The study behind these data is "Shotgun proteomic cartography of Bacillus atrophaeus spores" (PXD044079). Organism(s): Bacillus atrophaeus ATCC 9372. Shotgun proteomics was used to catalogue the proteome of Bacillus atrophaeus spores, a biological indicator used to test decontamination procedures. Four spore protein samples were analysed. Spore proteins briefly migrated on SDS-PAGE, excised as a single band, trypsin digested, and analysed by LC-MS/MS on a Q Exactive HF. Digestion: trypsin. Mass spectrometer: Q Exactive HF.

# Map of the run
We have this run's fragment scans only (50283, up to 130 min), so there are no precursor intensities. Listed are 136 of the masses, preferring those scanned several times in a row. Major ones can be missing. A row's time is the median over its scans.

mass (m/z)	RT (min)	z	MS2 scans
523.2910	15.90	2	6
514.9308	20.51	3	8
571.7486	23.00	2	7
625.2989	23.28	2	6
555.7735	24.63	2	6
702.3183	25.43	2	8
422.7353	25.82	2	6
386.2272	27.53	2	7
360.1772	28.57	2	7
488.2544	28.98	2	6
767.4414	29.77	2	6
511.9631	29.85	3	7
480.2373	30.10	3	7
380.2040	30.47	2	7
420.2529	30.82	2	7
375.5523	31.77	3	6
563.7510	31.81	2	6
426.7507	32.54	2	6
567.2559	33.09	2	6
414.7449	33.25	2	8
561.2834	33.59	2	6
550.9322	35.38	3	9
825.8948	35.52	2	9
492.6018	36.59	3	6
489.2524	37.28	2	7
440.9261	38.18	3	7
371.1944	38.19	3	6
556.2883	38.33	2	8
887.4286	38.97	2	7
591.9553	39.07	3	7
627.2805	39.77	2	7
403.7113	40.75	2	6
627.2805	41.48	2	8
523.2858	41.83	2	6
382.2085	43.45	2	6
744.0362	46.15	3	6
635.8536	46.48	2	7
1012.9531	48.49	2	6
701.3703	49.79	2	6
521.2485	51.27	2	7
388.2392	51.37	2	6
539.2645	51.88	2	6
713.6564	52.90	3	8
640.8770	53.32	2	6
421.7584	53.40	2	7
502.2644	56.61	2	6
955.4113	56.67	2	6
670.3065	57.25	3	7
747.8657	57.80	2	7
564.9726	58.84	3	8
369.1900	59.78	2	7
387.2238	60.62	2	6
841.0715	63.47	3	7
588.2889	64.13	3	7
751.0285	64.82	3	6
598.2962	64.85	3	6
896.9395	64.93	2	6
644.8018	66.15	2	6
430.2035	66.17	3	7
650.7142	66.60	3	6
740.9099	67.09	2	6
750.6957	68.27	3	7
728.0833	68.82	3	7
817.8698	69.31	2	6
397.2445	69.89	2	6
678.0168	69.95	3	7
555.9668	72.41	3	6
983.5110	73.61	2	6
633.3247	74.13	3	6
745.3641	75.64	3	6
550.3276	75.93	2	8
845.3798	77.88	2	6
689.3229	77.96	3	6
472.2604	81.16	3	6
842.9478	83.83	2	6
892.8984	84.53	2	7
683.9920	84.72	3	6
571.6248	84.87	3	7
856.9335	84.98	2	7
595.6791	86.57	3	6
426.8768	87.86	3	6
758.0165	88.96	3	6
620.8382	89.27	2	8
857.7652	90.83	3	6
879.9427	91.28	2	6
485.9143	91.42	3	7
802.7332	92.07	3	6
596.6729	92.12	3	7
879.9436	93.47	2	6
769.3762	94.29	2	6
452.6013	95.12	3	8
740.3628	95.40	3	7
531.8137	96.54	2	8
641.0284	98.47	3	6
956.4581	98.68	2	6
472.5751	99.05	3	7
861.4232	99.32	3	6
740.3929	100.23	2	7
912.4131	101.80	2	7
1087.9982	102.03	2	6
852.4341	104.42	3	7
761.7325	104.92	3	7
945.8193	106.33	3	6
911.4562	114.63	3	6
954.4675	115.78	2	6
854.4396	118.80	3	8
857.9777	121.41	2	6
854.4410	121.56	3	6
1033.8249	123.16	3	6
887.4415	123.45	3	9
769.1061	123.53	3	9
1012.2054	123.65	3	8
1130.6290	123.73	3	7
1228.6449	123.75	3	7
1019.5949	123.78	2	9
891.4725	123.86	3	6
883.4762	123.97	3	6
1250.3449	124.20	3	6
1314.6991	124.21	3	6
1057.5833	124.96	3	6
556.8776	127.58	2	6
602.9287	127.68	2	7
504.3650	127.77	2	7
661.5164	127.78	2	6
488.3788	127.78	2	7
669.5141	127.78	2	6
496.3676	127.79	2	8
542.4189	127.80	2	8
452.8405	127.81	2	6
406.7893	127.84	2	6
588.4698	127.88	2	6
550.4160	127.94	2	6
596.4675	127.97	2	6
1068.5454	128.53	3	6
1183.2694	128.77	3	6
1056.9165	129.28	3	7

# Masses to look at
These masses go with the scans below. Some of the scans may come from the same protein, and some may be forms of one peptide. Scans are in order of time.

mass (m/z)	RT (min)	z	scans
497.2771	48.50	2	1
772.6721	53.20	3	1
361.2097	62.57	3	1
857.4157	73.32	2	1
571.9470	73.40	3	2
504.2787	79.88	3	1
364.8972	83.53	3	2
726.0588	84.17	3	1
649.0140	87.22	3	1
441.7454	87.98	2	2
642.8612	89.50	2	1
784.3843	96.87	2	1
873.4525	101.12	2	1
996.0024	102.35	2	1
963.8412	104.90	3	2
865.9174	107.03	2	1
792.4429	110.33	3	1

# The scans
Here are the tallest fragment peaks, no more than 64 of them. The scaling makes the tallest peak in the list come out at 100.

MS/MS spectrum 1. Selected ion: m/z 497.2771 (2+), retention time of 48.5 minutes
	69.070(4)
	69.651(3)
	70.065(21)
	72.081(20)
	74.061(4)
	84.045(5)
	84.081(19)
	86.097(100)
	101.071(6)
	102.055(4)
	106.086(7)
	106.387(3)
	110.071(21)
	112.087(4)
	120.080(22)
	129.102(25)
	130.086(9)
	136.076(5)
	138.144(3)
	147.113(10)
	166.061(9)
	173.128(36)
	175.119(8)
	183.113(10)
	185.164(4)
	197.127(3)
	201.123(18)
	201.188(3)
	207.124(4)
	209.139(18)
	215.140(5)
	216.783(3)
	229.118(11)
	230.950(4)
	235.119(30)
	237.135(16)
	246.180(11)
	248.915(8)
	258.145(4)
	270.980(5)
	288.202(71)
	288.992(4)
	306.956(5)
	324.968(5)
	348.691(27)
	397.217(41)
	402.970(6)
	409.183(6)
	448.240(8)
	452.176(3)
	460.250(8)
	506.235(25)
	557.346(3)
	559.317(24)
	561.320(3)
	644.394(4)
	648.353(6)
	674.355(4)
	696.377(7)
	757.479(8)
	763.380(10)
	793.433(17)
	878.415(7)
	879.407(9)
Fragment matches: 175.119: y1+ +R; 288.202: y2+ +I; 460.250: y4+ +GD; 559.317: y5+ +V; 696.377: y6+ +H; 348.691: y6++; 793.433: y7+ +P; 397.217: y7++; 201.123: b2+ +SL; 183.113: b2-H2O+; 173.128: a2+; 207.124: internal PH-CO; 209.139: internal HV-CO; 235.119: internal PH; 237.135: internal HV; 409.183: internal HVGD; 506.235: internal PHVGD; 70.065: P immonium; 72.081: V immonium; 86.097: L/I immonium; 110.071: H immonium; 112.087: R-NH3 immonium
Proposed sequence: SLPHVGDIR
ID confidence: 99%
Next best: none
Probably mixed in: IDDSISDVK/2 at m/z 496.25, with 147.113: y1+; 229.118: b2+; 246.180: y2+; 448.240: y4+; 561.320: y5+; 648.353: y6+; 763.380: y7+

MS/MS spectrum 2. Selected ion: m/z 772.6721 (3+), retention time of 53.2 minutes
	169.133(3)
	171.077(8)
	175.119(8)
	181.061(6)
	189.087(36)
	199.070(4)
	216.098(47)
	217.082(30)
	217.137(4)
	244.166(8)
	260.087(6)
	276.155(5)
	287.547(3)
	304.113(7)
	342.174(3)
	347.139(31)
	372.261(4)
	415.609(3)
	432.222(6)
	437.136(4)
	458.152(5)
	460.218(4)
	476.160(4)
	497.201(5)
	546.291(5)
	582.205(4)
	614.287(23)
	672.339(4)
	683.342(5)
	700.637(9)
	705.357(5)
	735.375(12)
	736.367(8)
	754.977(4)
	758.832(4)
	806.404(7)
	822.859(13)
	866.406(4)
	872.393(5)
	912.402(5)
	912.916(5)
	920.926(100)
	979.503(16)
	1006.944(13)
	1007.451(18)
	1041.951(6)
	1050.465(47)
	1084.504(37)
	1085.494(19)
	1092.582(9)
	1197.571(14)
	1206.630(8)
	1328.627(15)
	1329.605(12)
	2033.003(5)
Fragment matches: 175.119: y1+ +R; 546.291: y4+ +ELE; 683.342: y5+ +H; 342.174: y5++; 1085.494: y8+ +EC[+57.0215]L; 758.832: y11++ +C[+57.0215]RD; 822.859: y12++ +Q; 872.393: y13++ +V; 920.926: y14++ +P; 1050.465: y17++ +SGD; 217.082: b2+ +SE; 304.113: b3+ +S; 476.160: b5+ +GD; 912.402: y14-NH3++; 1041.951: y17-NH3++; 199.070: b2-H2O+; 458.152: b5-H2O+; 189.087: a2+; 260.087: internal SGD
Proposed sequence: SESGDPVQC[+57.0215]RDEC[+57.0215]LHELER
ID confidence: 99%
Next best: none
Probably mixed in: SQMIYDTSDMKPK/2 at m/z 772.36, with 216.098: b2+; 244.166: y2+; 347.139: b3+; 372.261: y3+; 460.218: b4+; 705.357: y6+; 806.404: y7+; 1197.571: y10+

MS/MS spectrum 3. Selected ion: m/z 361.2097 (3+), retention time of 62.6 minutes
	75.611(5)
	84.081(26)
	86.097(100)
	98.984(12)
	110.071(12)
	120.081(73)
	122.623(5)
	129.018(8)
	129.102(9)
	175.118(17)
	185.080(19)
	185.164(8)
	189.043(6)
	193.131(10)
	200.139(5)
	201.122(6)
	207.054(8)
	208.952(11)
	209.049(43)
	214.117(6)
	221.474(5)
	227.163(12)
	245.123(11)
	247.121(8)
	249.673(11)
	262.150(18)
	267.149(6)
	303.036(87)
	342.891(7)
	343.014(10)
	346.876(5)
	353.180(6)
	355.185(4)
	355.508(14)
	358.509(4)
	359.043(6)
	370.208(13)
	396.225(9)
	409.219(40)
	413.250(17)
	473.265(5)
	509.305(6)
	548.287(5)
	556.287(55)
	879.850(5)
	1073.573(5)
Fragment matches: 175.118: y1+ +R; 262.150: y2+ +S; 409.219: y3+ +F; 556.287: y4+ +F; 200.139: b2+ +AK; 413.250: b4+ +NV; 245.123: y2-NH3+; 396.225: b4-NH3+; 509.305: b5-NH3+; 214.117: internal NV; 84.081: K-NH3 immonium; 86.097: L/I immonium; 120.081: F immonium
Proposed sequence: AKNVLFFSR
ID confidence: 99%
Next best: none

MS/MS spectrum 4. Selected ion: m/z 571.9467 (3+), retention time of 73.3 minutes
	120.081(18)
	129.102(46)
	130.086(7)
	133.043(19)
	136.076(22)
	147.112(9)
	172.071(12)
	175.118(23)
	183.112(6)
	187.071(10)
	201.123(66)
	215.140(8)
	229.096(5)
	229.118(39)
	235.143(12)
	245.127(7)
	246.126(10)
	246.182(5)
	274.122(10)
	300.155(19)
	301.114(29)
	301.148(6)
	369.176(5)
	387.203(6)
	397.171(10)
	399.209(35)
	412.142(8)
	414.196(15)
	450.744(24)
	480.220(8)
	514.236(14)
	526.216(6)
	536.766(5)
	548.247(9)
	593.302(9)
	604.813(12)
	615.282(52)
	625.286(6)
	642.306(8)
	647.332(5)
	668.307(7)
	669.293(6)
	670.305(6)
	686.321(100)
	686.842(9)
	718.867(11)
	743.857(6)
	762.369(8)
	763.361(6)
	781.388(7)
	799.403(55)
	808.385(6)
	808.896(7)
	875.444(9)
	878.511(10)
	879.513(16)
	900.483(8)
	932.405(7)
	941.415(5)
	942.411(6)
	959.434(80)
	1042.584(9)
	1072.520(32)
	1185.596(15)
Fragment matches: 175.118: y1+ +R; 399.209: y3+ +SH; 514.236: y4+ +D; 615.282: y5+ +T; 686.321: y6+ +A; 799.403: y7+ +I; 959.434: y8+ +C[+57.0215]; 480.220: y8++; 1072.520: y9+ +L; 536.766: y9++; 1185.596: y10+ +L; 593.302: y10++; 229.118: b2+ +VE; 642.306: b6+; 668.307: y6-H2O+; 669.293: y6-NH3+; 781.388: y7-H2O+; 941.415: y8-H2O+; 942.411: y8-NH3+; 625.286: b6-NH3+; 201.123: a2+; 172.071: internal NG; 187.071: internal GE; 246.126: internal LC[+57.0215]-CO; 274.122: internal LC[+57.0215]; 300.155: internal GEL; 301.114: internal ENG; 387.203: internal LLC[+57.0215]; 414.196: internal NGEL; 133.043: C(cam) immonium
Proposed sequence: VENGELLC[+57.0215]IATDSHR
ID confidence: 99%
Next best: none

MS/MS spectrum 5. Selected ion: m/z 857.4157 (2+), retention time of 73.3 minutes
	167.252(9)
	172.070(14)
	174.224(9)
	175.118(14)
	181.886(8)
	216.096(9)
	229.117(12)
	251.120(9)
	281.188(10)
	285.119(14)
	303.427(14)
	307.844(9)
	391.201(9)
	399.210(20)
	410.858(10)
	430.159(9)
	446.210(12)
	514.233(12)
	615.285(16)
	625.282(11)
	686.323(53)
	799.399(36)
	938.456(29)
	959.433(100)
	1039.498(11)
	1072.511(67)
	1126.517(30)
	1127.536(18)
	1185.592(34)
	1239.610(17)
Same neutral mass as scan 4, in a different charge state and at about the same time. The peaks in common include that scan's y3+, y4+, y5+, y6+, y7+, y8+, y9+ and y10+.
Fragment matches: 175.118: y1+ +R; 399.210: y3+ +SH; 514.233: y4+ +D; 615.285: y5+ +T; 686.323: y6+ +A; 799.399: y7+ +I; 959.433: y8+ +C[+57.0215]; 1072.511: y9+ +L; 1185.592: y10+ +L; 229.117: b2+ +VE; 391.201: y7-H2O++; 625.282: b6-NH3+; 172.070: internal NG
Proposed sequence: VENGELLC[+57.0215]IATDSHR
ID confidence: 99%
Next best: none

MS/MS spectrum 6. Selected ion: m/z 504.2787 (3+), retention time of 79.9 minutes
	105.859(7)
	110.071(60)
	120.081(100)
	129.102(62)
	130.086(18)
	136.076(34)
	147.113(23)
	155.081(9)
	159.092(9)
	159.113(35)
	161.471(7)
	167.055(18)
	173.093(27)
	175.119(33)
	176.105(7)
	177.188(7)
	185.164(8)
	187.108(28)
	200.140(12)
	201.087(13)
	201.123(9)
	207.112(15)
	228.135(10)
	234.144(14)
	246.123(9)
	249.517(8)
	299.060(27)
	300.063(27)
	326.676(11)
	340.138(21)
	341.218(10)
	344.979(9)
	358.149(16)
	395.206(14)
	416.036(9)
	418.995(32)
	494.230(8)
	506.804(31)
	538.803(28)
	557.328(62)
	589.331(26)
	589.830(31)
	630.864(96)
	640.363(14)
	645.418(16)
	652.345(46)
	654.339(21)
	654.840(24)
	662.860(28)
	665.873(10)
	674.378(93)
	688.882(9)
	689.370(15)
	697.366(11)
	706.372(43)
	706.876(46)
Fragment matches: 175.119: y1+ +R; 645.418: y5+; 538.803: y9++; 589.331: y10++ +T; 662.860: y11++ +F; 706.372: y12++ +S; 187.108: b2+ +VS; 506.804: y9-CH4SO++; 557.328: y10-CH4SO++; 630.864: y11-CH4SO++; 654.339: y11-NH3++; 674.378: y12-CH4SO++; 697.366: y12-H2O++; 159.113: a2+; 120.081: F immonium; 589.830: y10++ isotope; 654.840: y11-NH3++ isotope; 706.876: y12++ isotope
Proposed sequence: VSFTGAM[+15.9949]RPFLIR
ID confidence: 99%
Next best: none

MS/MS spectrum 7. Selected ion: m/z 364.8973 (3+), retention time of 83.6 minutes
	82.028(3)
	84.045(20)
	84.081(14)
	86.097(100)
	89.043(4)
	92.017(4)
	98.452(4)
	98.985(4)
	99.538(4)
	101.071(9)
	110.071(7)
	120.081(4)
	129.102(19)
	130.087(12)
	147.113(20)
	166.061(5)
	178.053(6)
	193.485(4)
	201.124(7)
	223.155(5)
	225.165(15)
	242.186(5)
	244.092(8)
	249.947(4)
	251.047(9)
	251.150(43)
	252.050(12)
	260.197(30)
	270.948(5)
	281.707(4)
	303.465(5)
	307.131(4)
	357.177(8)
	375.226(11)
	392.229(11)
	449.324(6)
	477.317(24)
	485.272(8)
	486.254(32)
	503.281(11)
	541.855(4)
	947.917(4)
Fragment matches: 147.113: y1+ +K; 260.197: y2+ +L; 375.226: y3+ +D; 503.281: y4+ +Q; 251.150: b2+ +LH; 477.317: b4+ +LL; 129.102: y1-H2O+; 130.087: y1-NH3+; 242.186: y2-H2O+; 485.272: y4-H2O+; 486.254: y4-NH3+; 223.155: a2+; 449.324: a4+; 244.092: internal QD; 357.177: internal LQD; 84.045: Q-NH3 immonium; 84.081: K-NH3 immonium; 86.097: L/I immonium; 101.071: Q immonium; 110.071: H immonium
Proposed sequence: LHLLLQDLK
ID confidence: 99%
Next best: none

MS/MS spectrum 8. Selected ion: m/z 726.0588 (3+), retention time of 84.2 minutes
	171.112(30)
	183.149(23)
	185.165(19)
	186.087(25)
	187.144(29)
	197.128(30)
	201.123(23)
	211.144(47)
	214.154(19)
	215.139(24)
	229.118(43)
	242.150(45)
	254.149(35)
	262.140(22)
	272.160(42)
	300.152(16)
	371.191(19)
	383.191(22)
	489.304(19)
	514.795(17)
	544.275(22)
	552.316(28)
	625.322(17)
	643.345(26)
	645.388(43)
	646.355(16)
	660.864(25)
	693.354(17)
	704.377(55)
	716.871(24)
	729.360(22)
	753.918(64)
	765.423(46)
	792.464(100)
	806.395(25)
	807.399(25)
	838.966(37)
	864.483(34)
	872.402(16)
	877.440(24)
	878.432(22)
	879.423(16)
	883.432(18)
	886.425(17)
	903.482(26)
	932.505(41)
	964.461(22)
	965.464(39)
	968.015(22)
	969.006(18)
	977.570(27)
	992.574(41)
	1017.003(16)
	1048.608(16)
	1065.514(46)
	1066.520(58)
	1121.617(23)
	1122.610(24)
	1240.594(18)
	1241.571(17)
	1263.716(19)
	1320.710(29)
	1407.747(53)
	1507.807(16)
Fragment matches: no ion series assigned
Proposed sequence: no confident match

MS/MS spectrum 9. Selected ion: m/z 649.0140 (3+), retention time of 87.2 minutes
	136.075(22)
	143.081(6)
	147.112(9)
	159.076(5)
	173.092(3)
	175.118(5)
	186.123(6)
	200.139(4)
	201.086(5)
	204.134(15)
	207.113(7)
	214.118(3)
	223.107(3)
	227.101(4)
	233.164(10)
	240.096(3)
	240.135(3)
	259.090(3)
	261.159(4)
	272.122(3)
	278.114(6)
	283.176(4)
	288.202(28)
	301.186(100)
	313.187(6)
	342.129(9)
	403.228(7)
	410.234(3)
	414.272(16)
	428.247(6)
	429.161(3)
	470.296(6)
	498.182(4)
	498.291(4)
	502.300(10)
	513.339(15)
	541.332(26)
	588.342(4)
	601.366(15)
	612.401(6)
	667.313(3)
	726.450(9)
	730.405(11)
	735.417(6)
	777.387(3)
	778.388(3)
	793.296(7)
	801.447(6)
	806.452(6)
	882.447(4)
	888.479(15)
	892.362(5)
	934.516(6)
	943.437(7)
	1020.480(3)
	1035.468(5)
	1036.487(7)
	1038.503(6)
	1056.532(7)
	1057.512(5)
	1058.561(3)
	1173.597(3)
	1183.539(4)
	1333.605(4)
Fragment matches: 147.112: y1+ +K; 204.134: y2+ +G; 301.186: y3+ +P; 414.272: y4+ +I; 513.339: y5+ +V; 612.401: y6+ +V; 726.450: y7+ +N; 200.139: b2+ +AK; 428.247: b4+ +LD; 541.332: b5+ +I; 882.447: b8+ +PED; 1056.532: b10+ +SS; 1333.605: b12+ +YN; 667.313: b12++; 186.123: y2-H2O+; 283.176: y3-H2O+; 410.234: b4-H2O+; 1038.503: b10-H2O+; 214.118: internal NV; 227.101: internal PE; 278.114: internal YN; 313.187: internal NVV; 342.129: internal PED; 429.161: internal PEDS; 470.296: internal KLDI; 136.075: Y immonium
Proposed sequence: AKLDIPEDSSYNVVIPGK
ID confidence: 99%
Next best: none
Probably mixed in: AAEELEKDGISAEVVDLR/3 at m/z 648.67, with 143.081: b2+; 175.118: y1+; 272.122: b3+; 288.202: y2+; 403.228: y3+; 502.300: y4+; 601.366: y5+; 730.405: y6+; 801.447: y7+; 888.479: y8+; 943.437: b9+

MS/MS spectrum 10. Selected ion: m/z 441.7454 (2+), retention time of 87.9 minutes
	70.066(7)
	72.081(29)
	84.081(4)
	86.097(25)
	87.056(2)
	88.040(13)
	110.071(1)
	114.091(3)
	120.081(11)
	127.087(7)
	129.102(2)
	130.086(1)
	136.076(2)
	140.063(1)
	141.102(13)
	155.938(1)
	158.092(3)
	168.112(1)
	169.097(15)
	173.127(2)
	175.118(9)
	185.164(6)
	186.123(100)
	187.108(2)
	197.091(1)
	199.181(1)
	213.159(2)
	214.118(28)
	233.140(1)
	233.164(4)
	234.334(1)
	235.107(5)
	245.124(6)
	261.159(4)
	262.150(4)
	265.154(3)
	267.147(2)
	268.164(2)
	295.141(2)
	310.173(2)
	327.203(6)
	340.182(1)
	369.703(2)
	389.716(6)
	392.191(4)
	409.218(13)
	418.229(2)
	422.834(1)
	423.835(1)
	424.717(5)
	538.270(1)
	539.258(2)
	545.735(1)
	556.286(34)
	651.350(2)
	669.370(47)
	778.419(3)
Compared with scan 3, the neutral mass is about 199.13 Da lighter. Shared peaks include scan 3's y1+, y2+, y3+ and y4+. Shifted by that mass: that scan's b4+ to 214.118 (b2+ here).
Fragment matches: 175.118: y1+ +R; 262.150: y2+ +S; 409.218: y3+ +F; 556.286: y4+ +F; 669.370: y5+ +L; 214.118: b2+ +NV; 327.203: b3+ +L; 158.092: y1-NH3+; 245.124: y2-NH3+; 392.191: y3-NH3+; 538.270: y4-H2O+; 539.258: y4-NH3+; 197.091: b2-NH3+; 310.173: b3-NH3+; 87.056: a1+; 186.123: a2+; 185.164: internal VL-CO; 213.159: internal VL; 233.164: internal LF-CO; 235.107: internal FS; 261.159: internal LF; 267.147: internal FF-CO; 295.141: internal FF; 72.081: V immonium; 86.097: L/I immonium; 120.081: F immonium
Proposed sequence: NVLFFSR
ID confidence: 99%
Next best: none

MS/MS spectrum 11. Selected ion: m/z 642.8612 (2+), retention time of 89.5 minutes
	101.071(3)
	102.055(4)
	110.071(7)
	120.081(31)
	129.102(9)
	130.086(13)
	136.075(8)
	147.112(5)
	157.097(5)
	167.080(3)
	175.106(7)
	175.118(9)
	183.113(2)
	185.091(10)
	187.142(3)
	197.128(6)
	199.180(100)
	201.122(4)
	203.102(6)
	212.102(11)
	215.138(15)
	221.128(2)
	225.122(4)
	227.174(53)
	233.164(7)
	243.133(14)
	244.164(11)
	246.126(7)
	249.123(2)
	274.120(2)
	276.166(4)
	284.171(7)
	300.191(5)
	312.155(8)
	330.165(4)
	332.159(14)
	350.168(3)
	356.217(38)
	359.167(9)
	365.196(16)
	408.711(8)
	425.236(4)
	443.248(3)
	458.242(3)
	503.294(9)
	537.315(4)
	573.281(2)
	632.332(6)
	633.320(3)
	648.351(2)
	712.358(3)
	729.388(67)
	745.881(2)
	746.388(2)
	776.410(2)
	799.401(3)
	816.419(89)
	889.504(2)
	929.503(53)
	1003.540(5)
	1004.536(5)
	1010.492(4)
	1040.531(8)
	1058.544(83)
Fragment matches: 175.118: y1+ +R; 276.166: y2+ +T; 503.294: y4+ +NL; 632.332: y5+ +E; 729.388: y6+ +P; 365.196: y6++; 816.419: y7+ +S; 408.711: y7++; 929.503: y8+ +I; 1058.544: y9+ +E; 227.174: b2+ +LI; 356.217: b3+ +E; 712.358: y6-NH3+; 1040.531: y9-H2O+; 199.180: a2+; 157.097: internal SP-CO; 167.080: internal SP-H2O; 183.113: internal IS-H2O; 185.091: internal SP; 187.142: internal LT-CO; 197.128: internal LT-H2O; 201.122: internal IS; 215.138: internal LT; 225.122: internal IE-H2O; 243.133: internal IE; 312.155: internal EIS-H2O; 330.165: internal EIS; 443.248: internal IEIS; 102.055: E immonium
Proposed sequence: LIEISPENLTR
ID confidence: 99%
Next best: none
Probably mixed in: TTFLPNFVNIQNHIHK/3 at m/z 641.68, with 147.112: y1+; 203.102: b2+; 284.171: y2+; 350.168: b3+; 776.410: y6+; 889.504: y7+; 1003.540: y8+

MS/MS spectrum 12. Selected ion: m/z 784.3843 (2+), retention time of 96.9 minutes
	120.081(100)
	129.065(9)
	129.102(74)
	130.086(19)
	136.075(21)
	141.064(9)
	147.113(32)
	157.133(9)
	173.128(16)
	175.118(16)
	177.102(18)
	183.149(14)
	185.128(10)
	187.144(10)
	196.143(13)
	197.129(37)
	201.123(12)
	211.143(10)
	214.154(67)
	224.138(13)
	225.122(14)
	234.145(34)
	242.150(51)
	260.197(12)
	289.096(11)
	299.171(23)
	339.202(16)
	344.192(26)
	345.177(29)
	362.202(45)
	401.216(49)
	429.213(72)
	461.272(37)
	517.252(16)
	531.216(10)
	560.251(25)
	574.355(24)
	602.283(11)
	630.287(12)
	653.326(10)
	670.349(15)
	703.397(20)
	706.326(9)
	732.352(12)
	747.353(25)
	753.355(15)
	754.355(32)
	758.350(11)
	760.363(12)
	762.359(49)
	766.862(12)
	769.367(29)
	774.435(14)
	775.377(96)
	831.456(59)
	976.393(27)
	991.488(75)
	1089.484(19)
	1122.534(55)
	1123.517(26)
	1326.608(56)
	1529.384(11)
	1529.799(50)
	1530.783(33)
Fragment matches: 147.113: y1+ +K; 234.145: y2+ +S; 362.202: y3+ +Q; 461.272: y4+ +V; 574.355: y5+ +L; 703.397: y6+ +E; 774.435: y7+ +A; 831.456: y8+ +G; 991.488: y9+ +C[+57.0215]; 1122.534: y10+ +M; 1326.608: y12+ +GF; 242.150: b2+ +QL; 299.171: b3+ +G; 129.102: y1-H2O+; 130.086: y1-NH3+; 344.192: y3-H2O+; 345.177: y3-NH3+; 224.138: b2-H2O+; 225.122: b2-NH3+; 429.213: b4-NH3+; 560.251: b5-NH3+; 976.393: b9-H2O+; 1089.484: b10-H2O+; 214.154: a2+; 775.377: parent-H2O++; 129.065: internal GA; 289.096: internal C[+57.0215]GA; 120.081: F immonium
Proposed sequence: QLGFMC[+57.0215]GAELVQSK
ID confidence: 99%
Next best: none

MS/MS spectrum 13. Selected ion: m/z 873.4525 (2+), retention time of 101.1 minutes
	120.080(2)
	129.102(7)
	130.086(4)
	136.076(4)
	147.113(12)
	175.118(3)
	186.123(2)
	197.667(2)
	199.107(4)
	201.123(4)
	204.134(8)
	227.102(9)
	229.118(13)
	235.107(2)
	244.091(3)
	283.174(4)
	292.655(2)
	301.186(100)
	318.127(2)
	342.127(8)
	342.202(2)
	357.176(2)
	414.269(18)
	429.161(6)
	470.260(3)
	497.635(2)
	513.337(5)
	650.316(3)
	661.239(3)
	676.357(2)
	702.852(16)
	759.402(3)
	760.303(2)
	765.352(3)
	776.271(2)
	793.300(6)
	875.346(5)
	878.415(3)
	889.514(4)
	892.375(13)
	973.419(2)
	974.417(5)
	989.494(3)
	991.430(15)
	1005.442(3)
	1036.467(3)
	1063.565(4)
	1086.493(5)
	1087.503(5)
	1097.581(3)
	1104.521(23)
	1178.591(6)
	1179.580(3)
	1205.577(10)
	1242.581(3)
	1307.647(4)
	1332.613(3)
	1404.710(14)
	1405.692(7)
Against scan 9, this peptide measures about 199.13 Da lighter. Recurring here: scan 9's y1+, y2+, y3+, y4+ and y5+. Shifted by that mass: scan 9's b4+ to 229.118 (b2+ here), b5+ to 342.202 (b3+ here).
Fragment matches: 147.113: y1+ +K; 204.134: y2+ +G; 301.186: y3+ +P; 414.269: y4+ +I; 513.337: y5+ +V; 889.514: y8+ +YNV; 1063.565: y10+ +SS; 1178.591: y11+ +D; 1307.647: y12+ +E; 1404.710: y13+ +P; 702.852: y13++; 759.402: y14++ +I; 229.118: b2+ +LD; 342.202: b3+ +I; 1332.613: b12+; 129.102: y1-H2O+; 130.086: y1-NH3+; 186.123: y2-H2O+; 283.174: y3-H2O+; 201.123: a2+; 199.107: internal PE-CO; 227.102: internal PE; 342.127: internal PED; 429.161: internal PEDS; 136.076: Y immonium
Proposed sequence: LDIPEDSSYNVVIPGK
ID confidence: 99%
Next best: none

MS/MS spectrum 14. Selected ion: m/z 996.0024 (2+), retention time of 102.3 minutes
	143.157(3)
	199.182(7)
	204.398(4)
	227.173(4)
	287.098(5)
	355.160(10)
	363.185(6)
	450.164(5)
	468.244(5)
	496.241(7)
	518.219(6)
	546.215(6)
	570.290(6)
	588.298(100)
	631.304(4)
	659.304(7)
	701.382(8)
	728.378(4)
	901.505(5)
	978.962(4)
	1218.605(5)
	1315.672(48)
Fragment matches: 363.185: y3+ +ESK; 588.298: y5+ +PQ; 701.382: y6+ +I; 901.505: y8+ +SL; 1218.605: y11+ +DTT; 1315.672: y12+ +P; 227.173: b2+ +LL; 570.290: y5-H2O+; 496.241: b5-NH3+; 659.304: b6-NH3+; 199.182: a2+; 287.098: internal DGN; 355.160: internal PQE; 450.164: internal DGNY; 468.244: internal IPQE
Proposed sequence: LLDGNYPDTTSLIPQESK
ID confidence: 90%
Next best: none

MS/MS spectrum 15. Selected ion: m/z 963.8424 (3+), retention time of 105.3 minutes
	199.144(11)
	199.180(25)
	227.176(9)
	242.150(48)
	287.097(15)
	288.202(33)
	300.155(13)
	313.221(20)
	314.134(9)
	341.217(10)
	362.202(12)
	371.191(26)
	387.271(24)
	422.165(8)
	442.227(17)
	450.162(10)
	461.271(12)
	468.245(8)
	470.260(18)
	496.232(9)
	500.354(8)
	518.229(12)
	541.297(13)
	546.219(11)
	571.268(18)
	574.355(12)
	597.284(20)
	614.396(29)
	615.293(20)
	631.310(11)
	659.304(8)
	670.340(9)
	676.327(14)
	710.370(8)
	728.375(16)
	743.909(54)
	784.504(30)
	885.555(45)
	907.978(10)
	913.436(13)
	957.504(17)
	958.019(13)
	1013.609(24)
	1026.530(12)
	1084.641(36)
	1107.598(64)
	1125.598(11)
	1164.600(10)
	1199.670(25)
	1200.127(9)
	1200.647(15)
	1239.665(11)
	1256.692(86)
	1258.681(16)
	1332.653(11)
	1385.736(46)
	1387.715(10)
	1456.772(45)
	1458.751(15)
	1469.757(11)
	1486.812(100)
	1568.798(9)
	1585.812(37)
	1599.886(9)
Compared with scan 14, this peptide measures about 898.52 Da heavier. The peaks in common include that scan's b2+. Shifted by that mass: that scan's y5+ to 1486.812 (y13+ here), y6+ to 1599.886 (y14+ here).
Fragment matches: 362.202: y3+ +NTK; 461.271: y4+ +V; 574.355: y5+ +I; 1486.812: y13+; 743.909: y13++; 1599.886: y14+ +I; 1107.598: y20++; 227.176: b2+ +LL; 676.327: b6+; 1469.757: y13-NH3+; 496.232: b5-NH3+; 659.304: b6-NH3+; 199.180: a2+; 287.097: internal DGN; 314.134: internal PDT; 450.162: internal DGNY; 468.245: internal IPQE; 615.293: internal PDTTSL
Proposed sequence: LLDGNYPDTTSLIPQESKTEIIVNTK
ID confidence: 90%
Next best: none
Probably mixed in: VAAVEAEGDAQTGINIVLR/2 at m/z 963.52, with 242.150: b3+; 288.202: y2+; 341.217: b4+; 387.271: y3+; 470.260: b5+; 500.354: y4+; 541.297: b6+; 614.396: y5+; 670.340: b7+; 784.504: y7+; 885.555: y8+; 1013.609: y9+; 1084.641: y10+; 1199.670: y11+; 1256.692: y12+; 1385.736: y13+; 1456.772: y14+; 1585.812: y15+

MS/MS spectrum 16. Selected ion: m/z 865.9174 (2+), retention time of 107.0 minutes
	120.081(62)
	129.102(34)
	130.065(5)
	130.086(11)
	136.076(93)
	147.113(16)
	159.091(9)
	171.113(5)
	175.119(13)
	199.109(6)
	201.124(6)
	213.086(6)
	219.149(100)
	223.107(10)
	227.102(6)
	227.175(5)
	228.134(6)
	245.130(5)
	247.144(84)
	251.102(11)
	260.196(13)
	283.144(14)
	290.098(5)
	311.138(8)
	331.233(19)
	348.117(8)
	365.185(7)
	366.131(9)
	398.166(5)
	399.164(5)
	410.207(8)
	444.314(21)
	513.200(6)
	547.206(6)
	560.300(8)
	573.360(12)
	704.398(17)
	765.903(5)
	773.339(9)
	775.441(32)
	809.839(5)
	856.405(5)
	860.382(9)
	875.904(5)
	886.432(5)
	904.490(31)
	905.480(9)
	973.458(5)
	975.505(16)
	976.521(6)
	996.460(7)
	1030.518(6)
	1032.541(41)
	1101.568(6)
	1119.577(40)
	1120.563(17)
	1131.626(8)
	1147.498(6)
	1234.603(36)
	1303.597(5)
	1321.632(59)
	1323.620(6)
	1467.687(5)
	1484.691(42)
Fragment matches: 147.113: y1+ +K; 260.196: y2+ +L; 331.233: y3+ +A; 444.314: y4+ +I; 573.360: y5+ +E; 704.398: y6+ +M; 775.441: y7+ +A; 904.490: y8+ +E; 975.505: y9+ +A; 1032.541: y10+ +G; 1119.577: y11+ +S; 560.300: y11++; 1234.603: y12+ +D; 1321.632: y13+ +S; 1484.691: y14+ +Y; 247.144: b2+ +VF; 410.207: b3+ +Y; 129.102: y1-H2O+; 130.086: y1-NH3+; 1101.568: y11-H2O+; 1303.597: y13-H2O+; 1467.687: y14-NH3+; 219.149: a2+; 223.107: internal YS-CO; 251.102: internal YS; 283.144: internal FY-CO; 290.098: internal SDS; 311.138: internal FY; 348.117: internal YSD-H2O; 366.131: internal YSD; 513.200: internal FYSD; 120.081: F immonium; 136.076: Y immonium
Proposed sequence: VFYSDSGAEAMEIALK
ID confidence: 99%
Next best: none

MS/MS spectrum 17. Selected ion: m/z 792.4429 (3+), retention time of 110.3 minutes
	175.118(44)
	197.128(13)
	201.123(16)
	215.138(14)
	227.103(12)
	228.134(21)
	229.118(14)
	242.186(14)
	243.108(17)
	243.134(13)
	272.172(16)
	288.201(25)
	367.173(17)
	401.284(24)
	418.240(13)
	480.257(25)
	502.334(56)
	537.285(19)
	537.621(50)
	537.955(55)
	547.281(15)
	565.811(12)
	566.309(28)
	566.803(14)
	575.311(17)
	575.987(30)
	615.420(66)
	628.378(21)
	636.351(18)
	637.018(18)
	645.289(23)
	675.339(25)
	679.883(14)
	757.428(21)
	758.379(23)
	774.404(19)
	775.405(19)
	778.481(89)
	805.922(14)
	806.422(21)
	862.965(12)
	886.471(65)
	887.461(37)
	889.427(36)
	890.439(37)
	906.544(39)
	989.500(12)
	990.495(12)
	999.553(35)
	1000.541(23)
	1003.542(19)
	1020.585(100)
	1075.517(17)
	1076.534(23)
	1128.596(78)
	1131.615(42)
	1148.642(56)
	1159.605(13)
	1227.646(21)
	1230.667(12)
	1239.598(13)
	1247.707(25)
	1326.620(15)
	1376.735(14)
Fragment matches: 175.118: y1+ +R; 288.201: y2+ +I; 401.284: y3+ +I; 502.334: y4+ +T; 615.420: y5+ +L; 778.481: y6+ +Y; 906.544: y7+ +Q; 1020.585: y8+ +N; 1148.642: y9+ +Q; 1247.707: y10+ +V; 242.186: b2+ +KL; 757.428: b7+; 886.471: b8+ +E; 999.553: b9+ +I; 1128.596: b10+ +E; 1131.615: y9-NH3+; 566.309: y9-NH3++; 197.128: internal LT-H2O; 201.123: internal TV; 215.138: internal LT; 228.134: internal VQ; 229.118: internal VE; 243.108: internal QN; 243.134: internal EI; 645.289: internal PMSTVE
Proposed sequence: KLPMSTVEIEVQNQYLTIIR
ID confidence: 90%
Next best: none

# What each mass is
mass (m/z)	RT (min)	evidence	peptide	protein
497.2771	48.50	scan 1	SLPHVGDIR	bioA
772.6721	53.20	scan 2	SESGDPVQC[+57.0215]RDEC[+57.0215]LHELER	bioA
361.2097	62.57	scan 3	AKNVLFFSR	Beta sliding clamp (A0ABM5M3C4)
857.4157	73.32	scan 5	VENGELLC[+57.0215]IATDSHR	Beta sliding clamp (A0ABM5M3C4)
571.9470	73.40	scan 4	VENGELLC[+57.0215]IATDSHR	Beta sliding clamp (A0ABM5M3C4)
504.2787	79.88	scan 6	VSFTGAM[+15.9949]RPFLIR	Beta sliding clamp (A0ABM5M3C4)
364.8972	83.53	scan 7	LHLLLQDLK	bioA
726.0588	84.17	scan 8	unknown	-
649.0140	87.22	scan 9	AKLDIPEDSSYNVVIPGK	Beta sliding clamp (A0ABM5M3C4)
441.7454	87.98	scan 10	NVLFFSR	Beta sliding clamp (A0ABM5M3C4)
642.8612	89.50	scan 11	LIEISPENLTR	bioA
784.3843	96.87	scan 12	QLGFMC[+57.0215]GAELVQSK	bioA
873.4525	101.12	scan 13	LDIPEDSSYNVVIPGK	Beta sliding clamp (A0ABM5M3C4)
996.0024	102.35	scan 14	LLDGNYPDTTSLIPQESK	Beta sliding clamp (A0ABM5M3C4)
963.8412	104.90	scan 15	LLDGNYPDTTSLIPQESKTEIIVNTK	Beta sliding clamp (A0ABM5M3C4)
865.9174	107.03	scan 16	VFYSDSGAEAMEIALK	bioA
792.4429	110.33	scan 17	KLPMSTVEIEVQNQYLTIIR	Beta sliding clamp (A0ABM5M3C4)

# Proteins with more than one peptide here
- Scans 1, 2, 7, 11, 12 and 16: 6 peptides of Adenosylmethionine-8-amino-7-oxononanoate aminotransferase (bioA, A0ABM5M0F2). These scans cover residues 95-121, 183-201 and 350-381 of its 447 residues.
- Scans 3, 4, 5, 6, 9, 10, 13, 14, 15 and 17: 9 peptides of Beta sliding clamp (BATR1942_18620, A0ABM5M3C4). These scans cover residues 88-107, 169-183, 189-206, 235-269 and 349-361 of its 378 residues.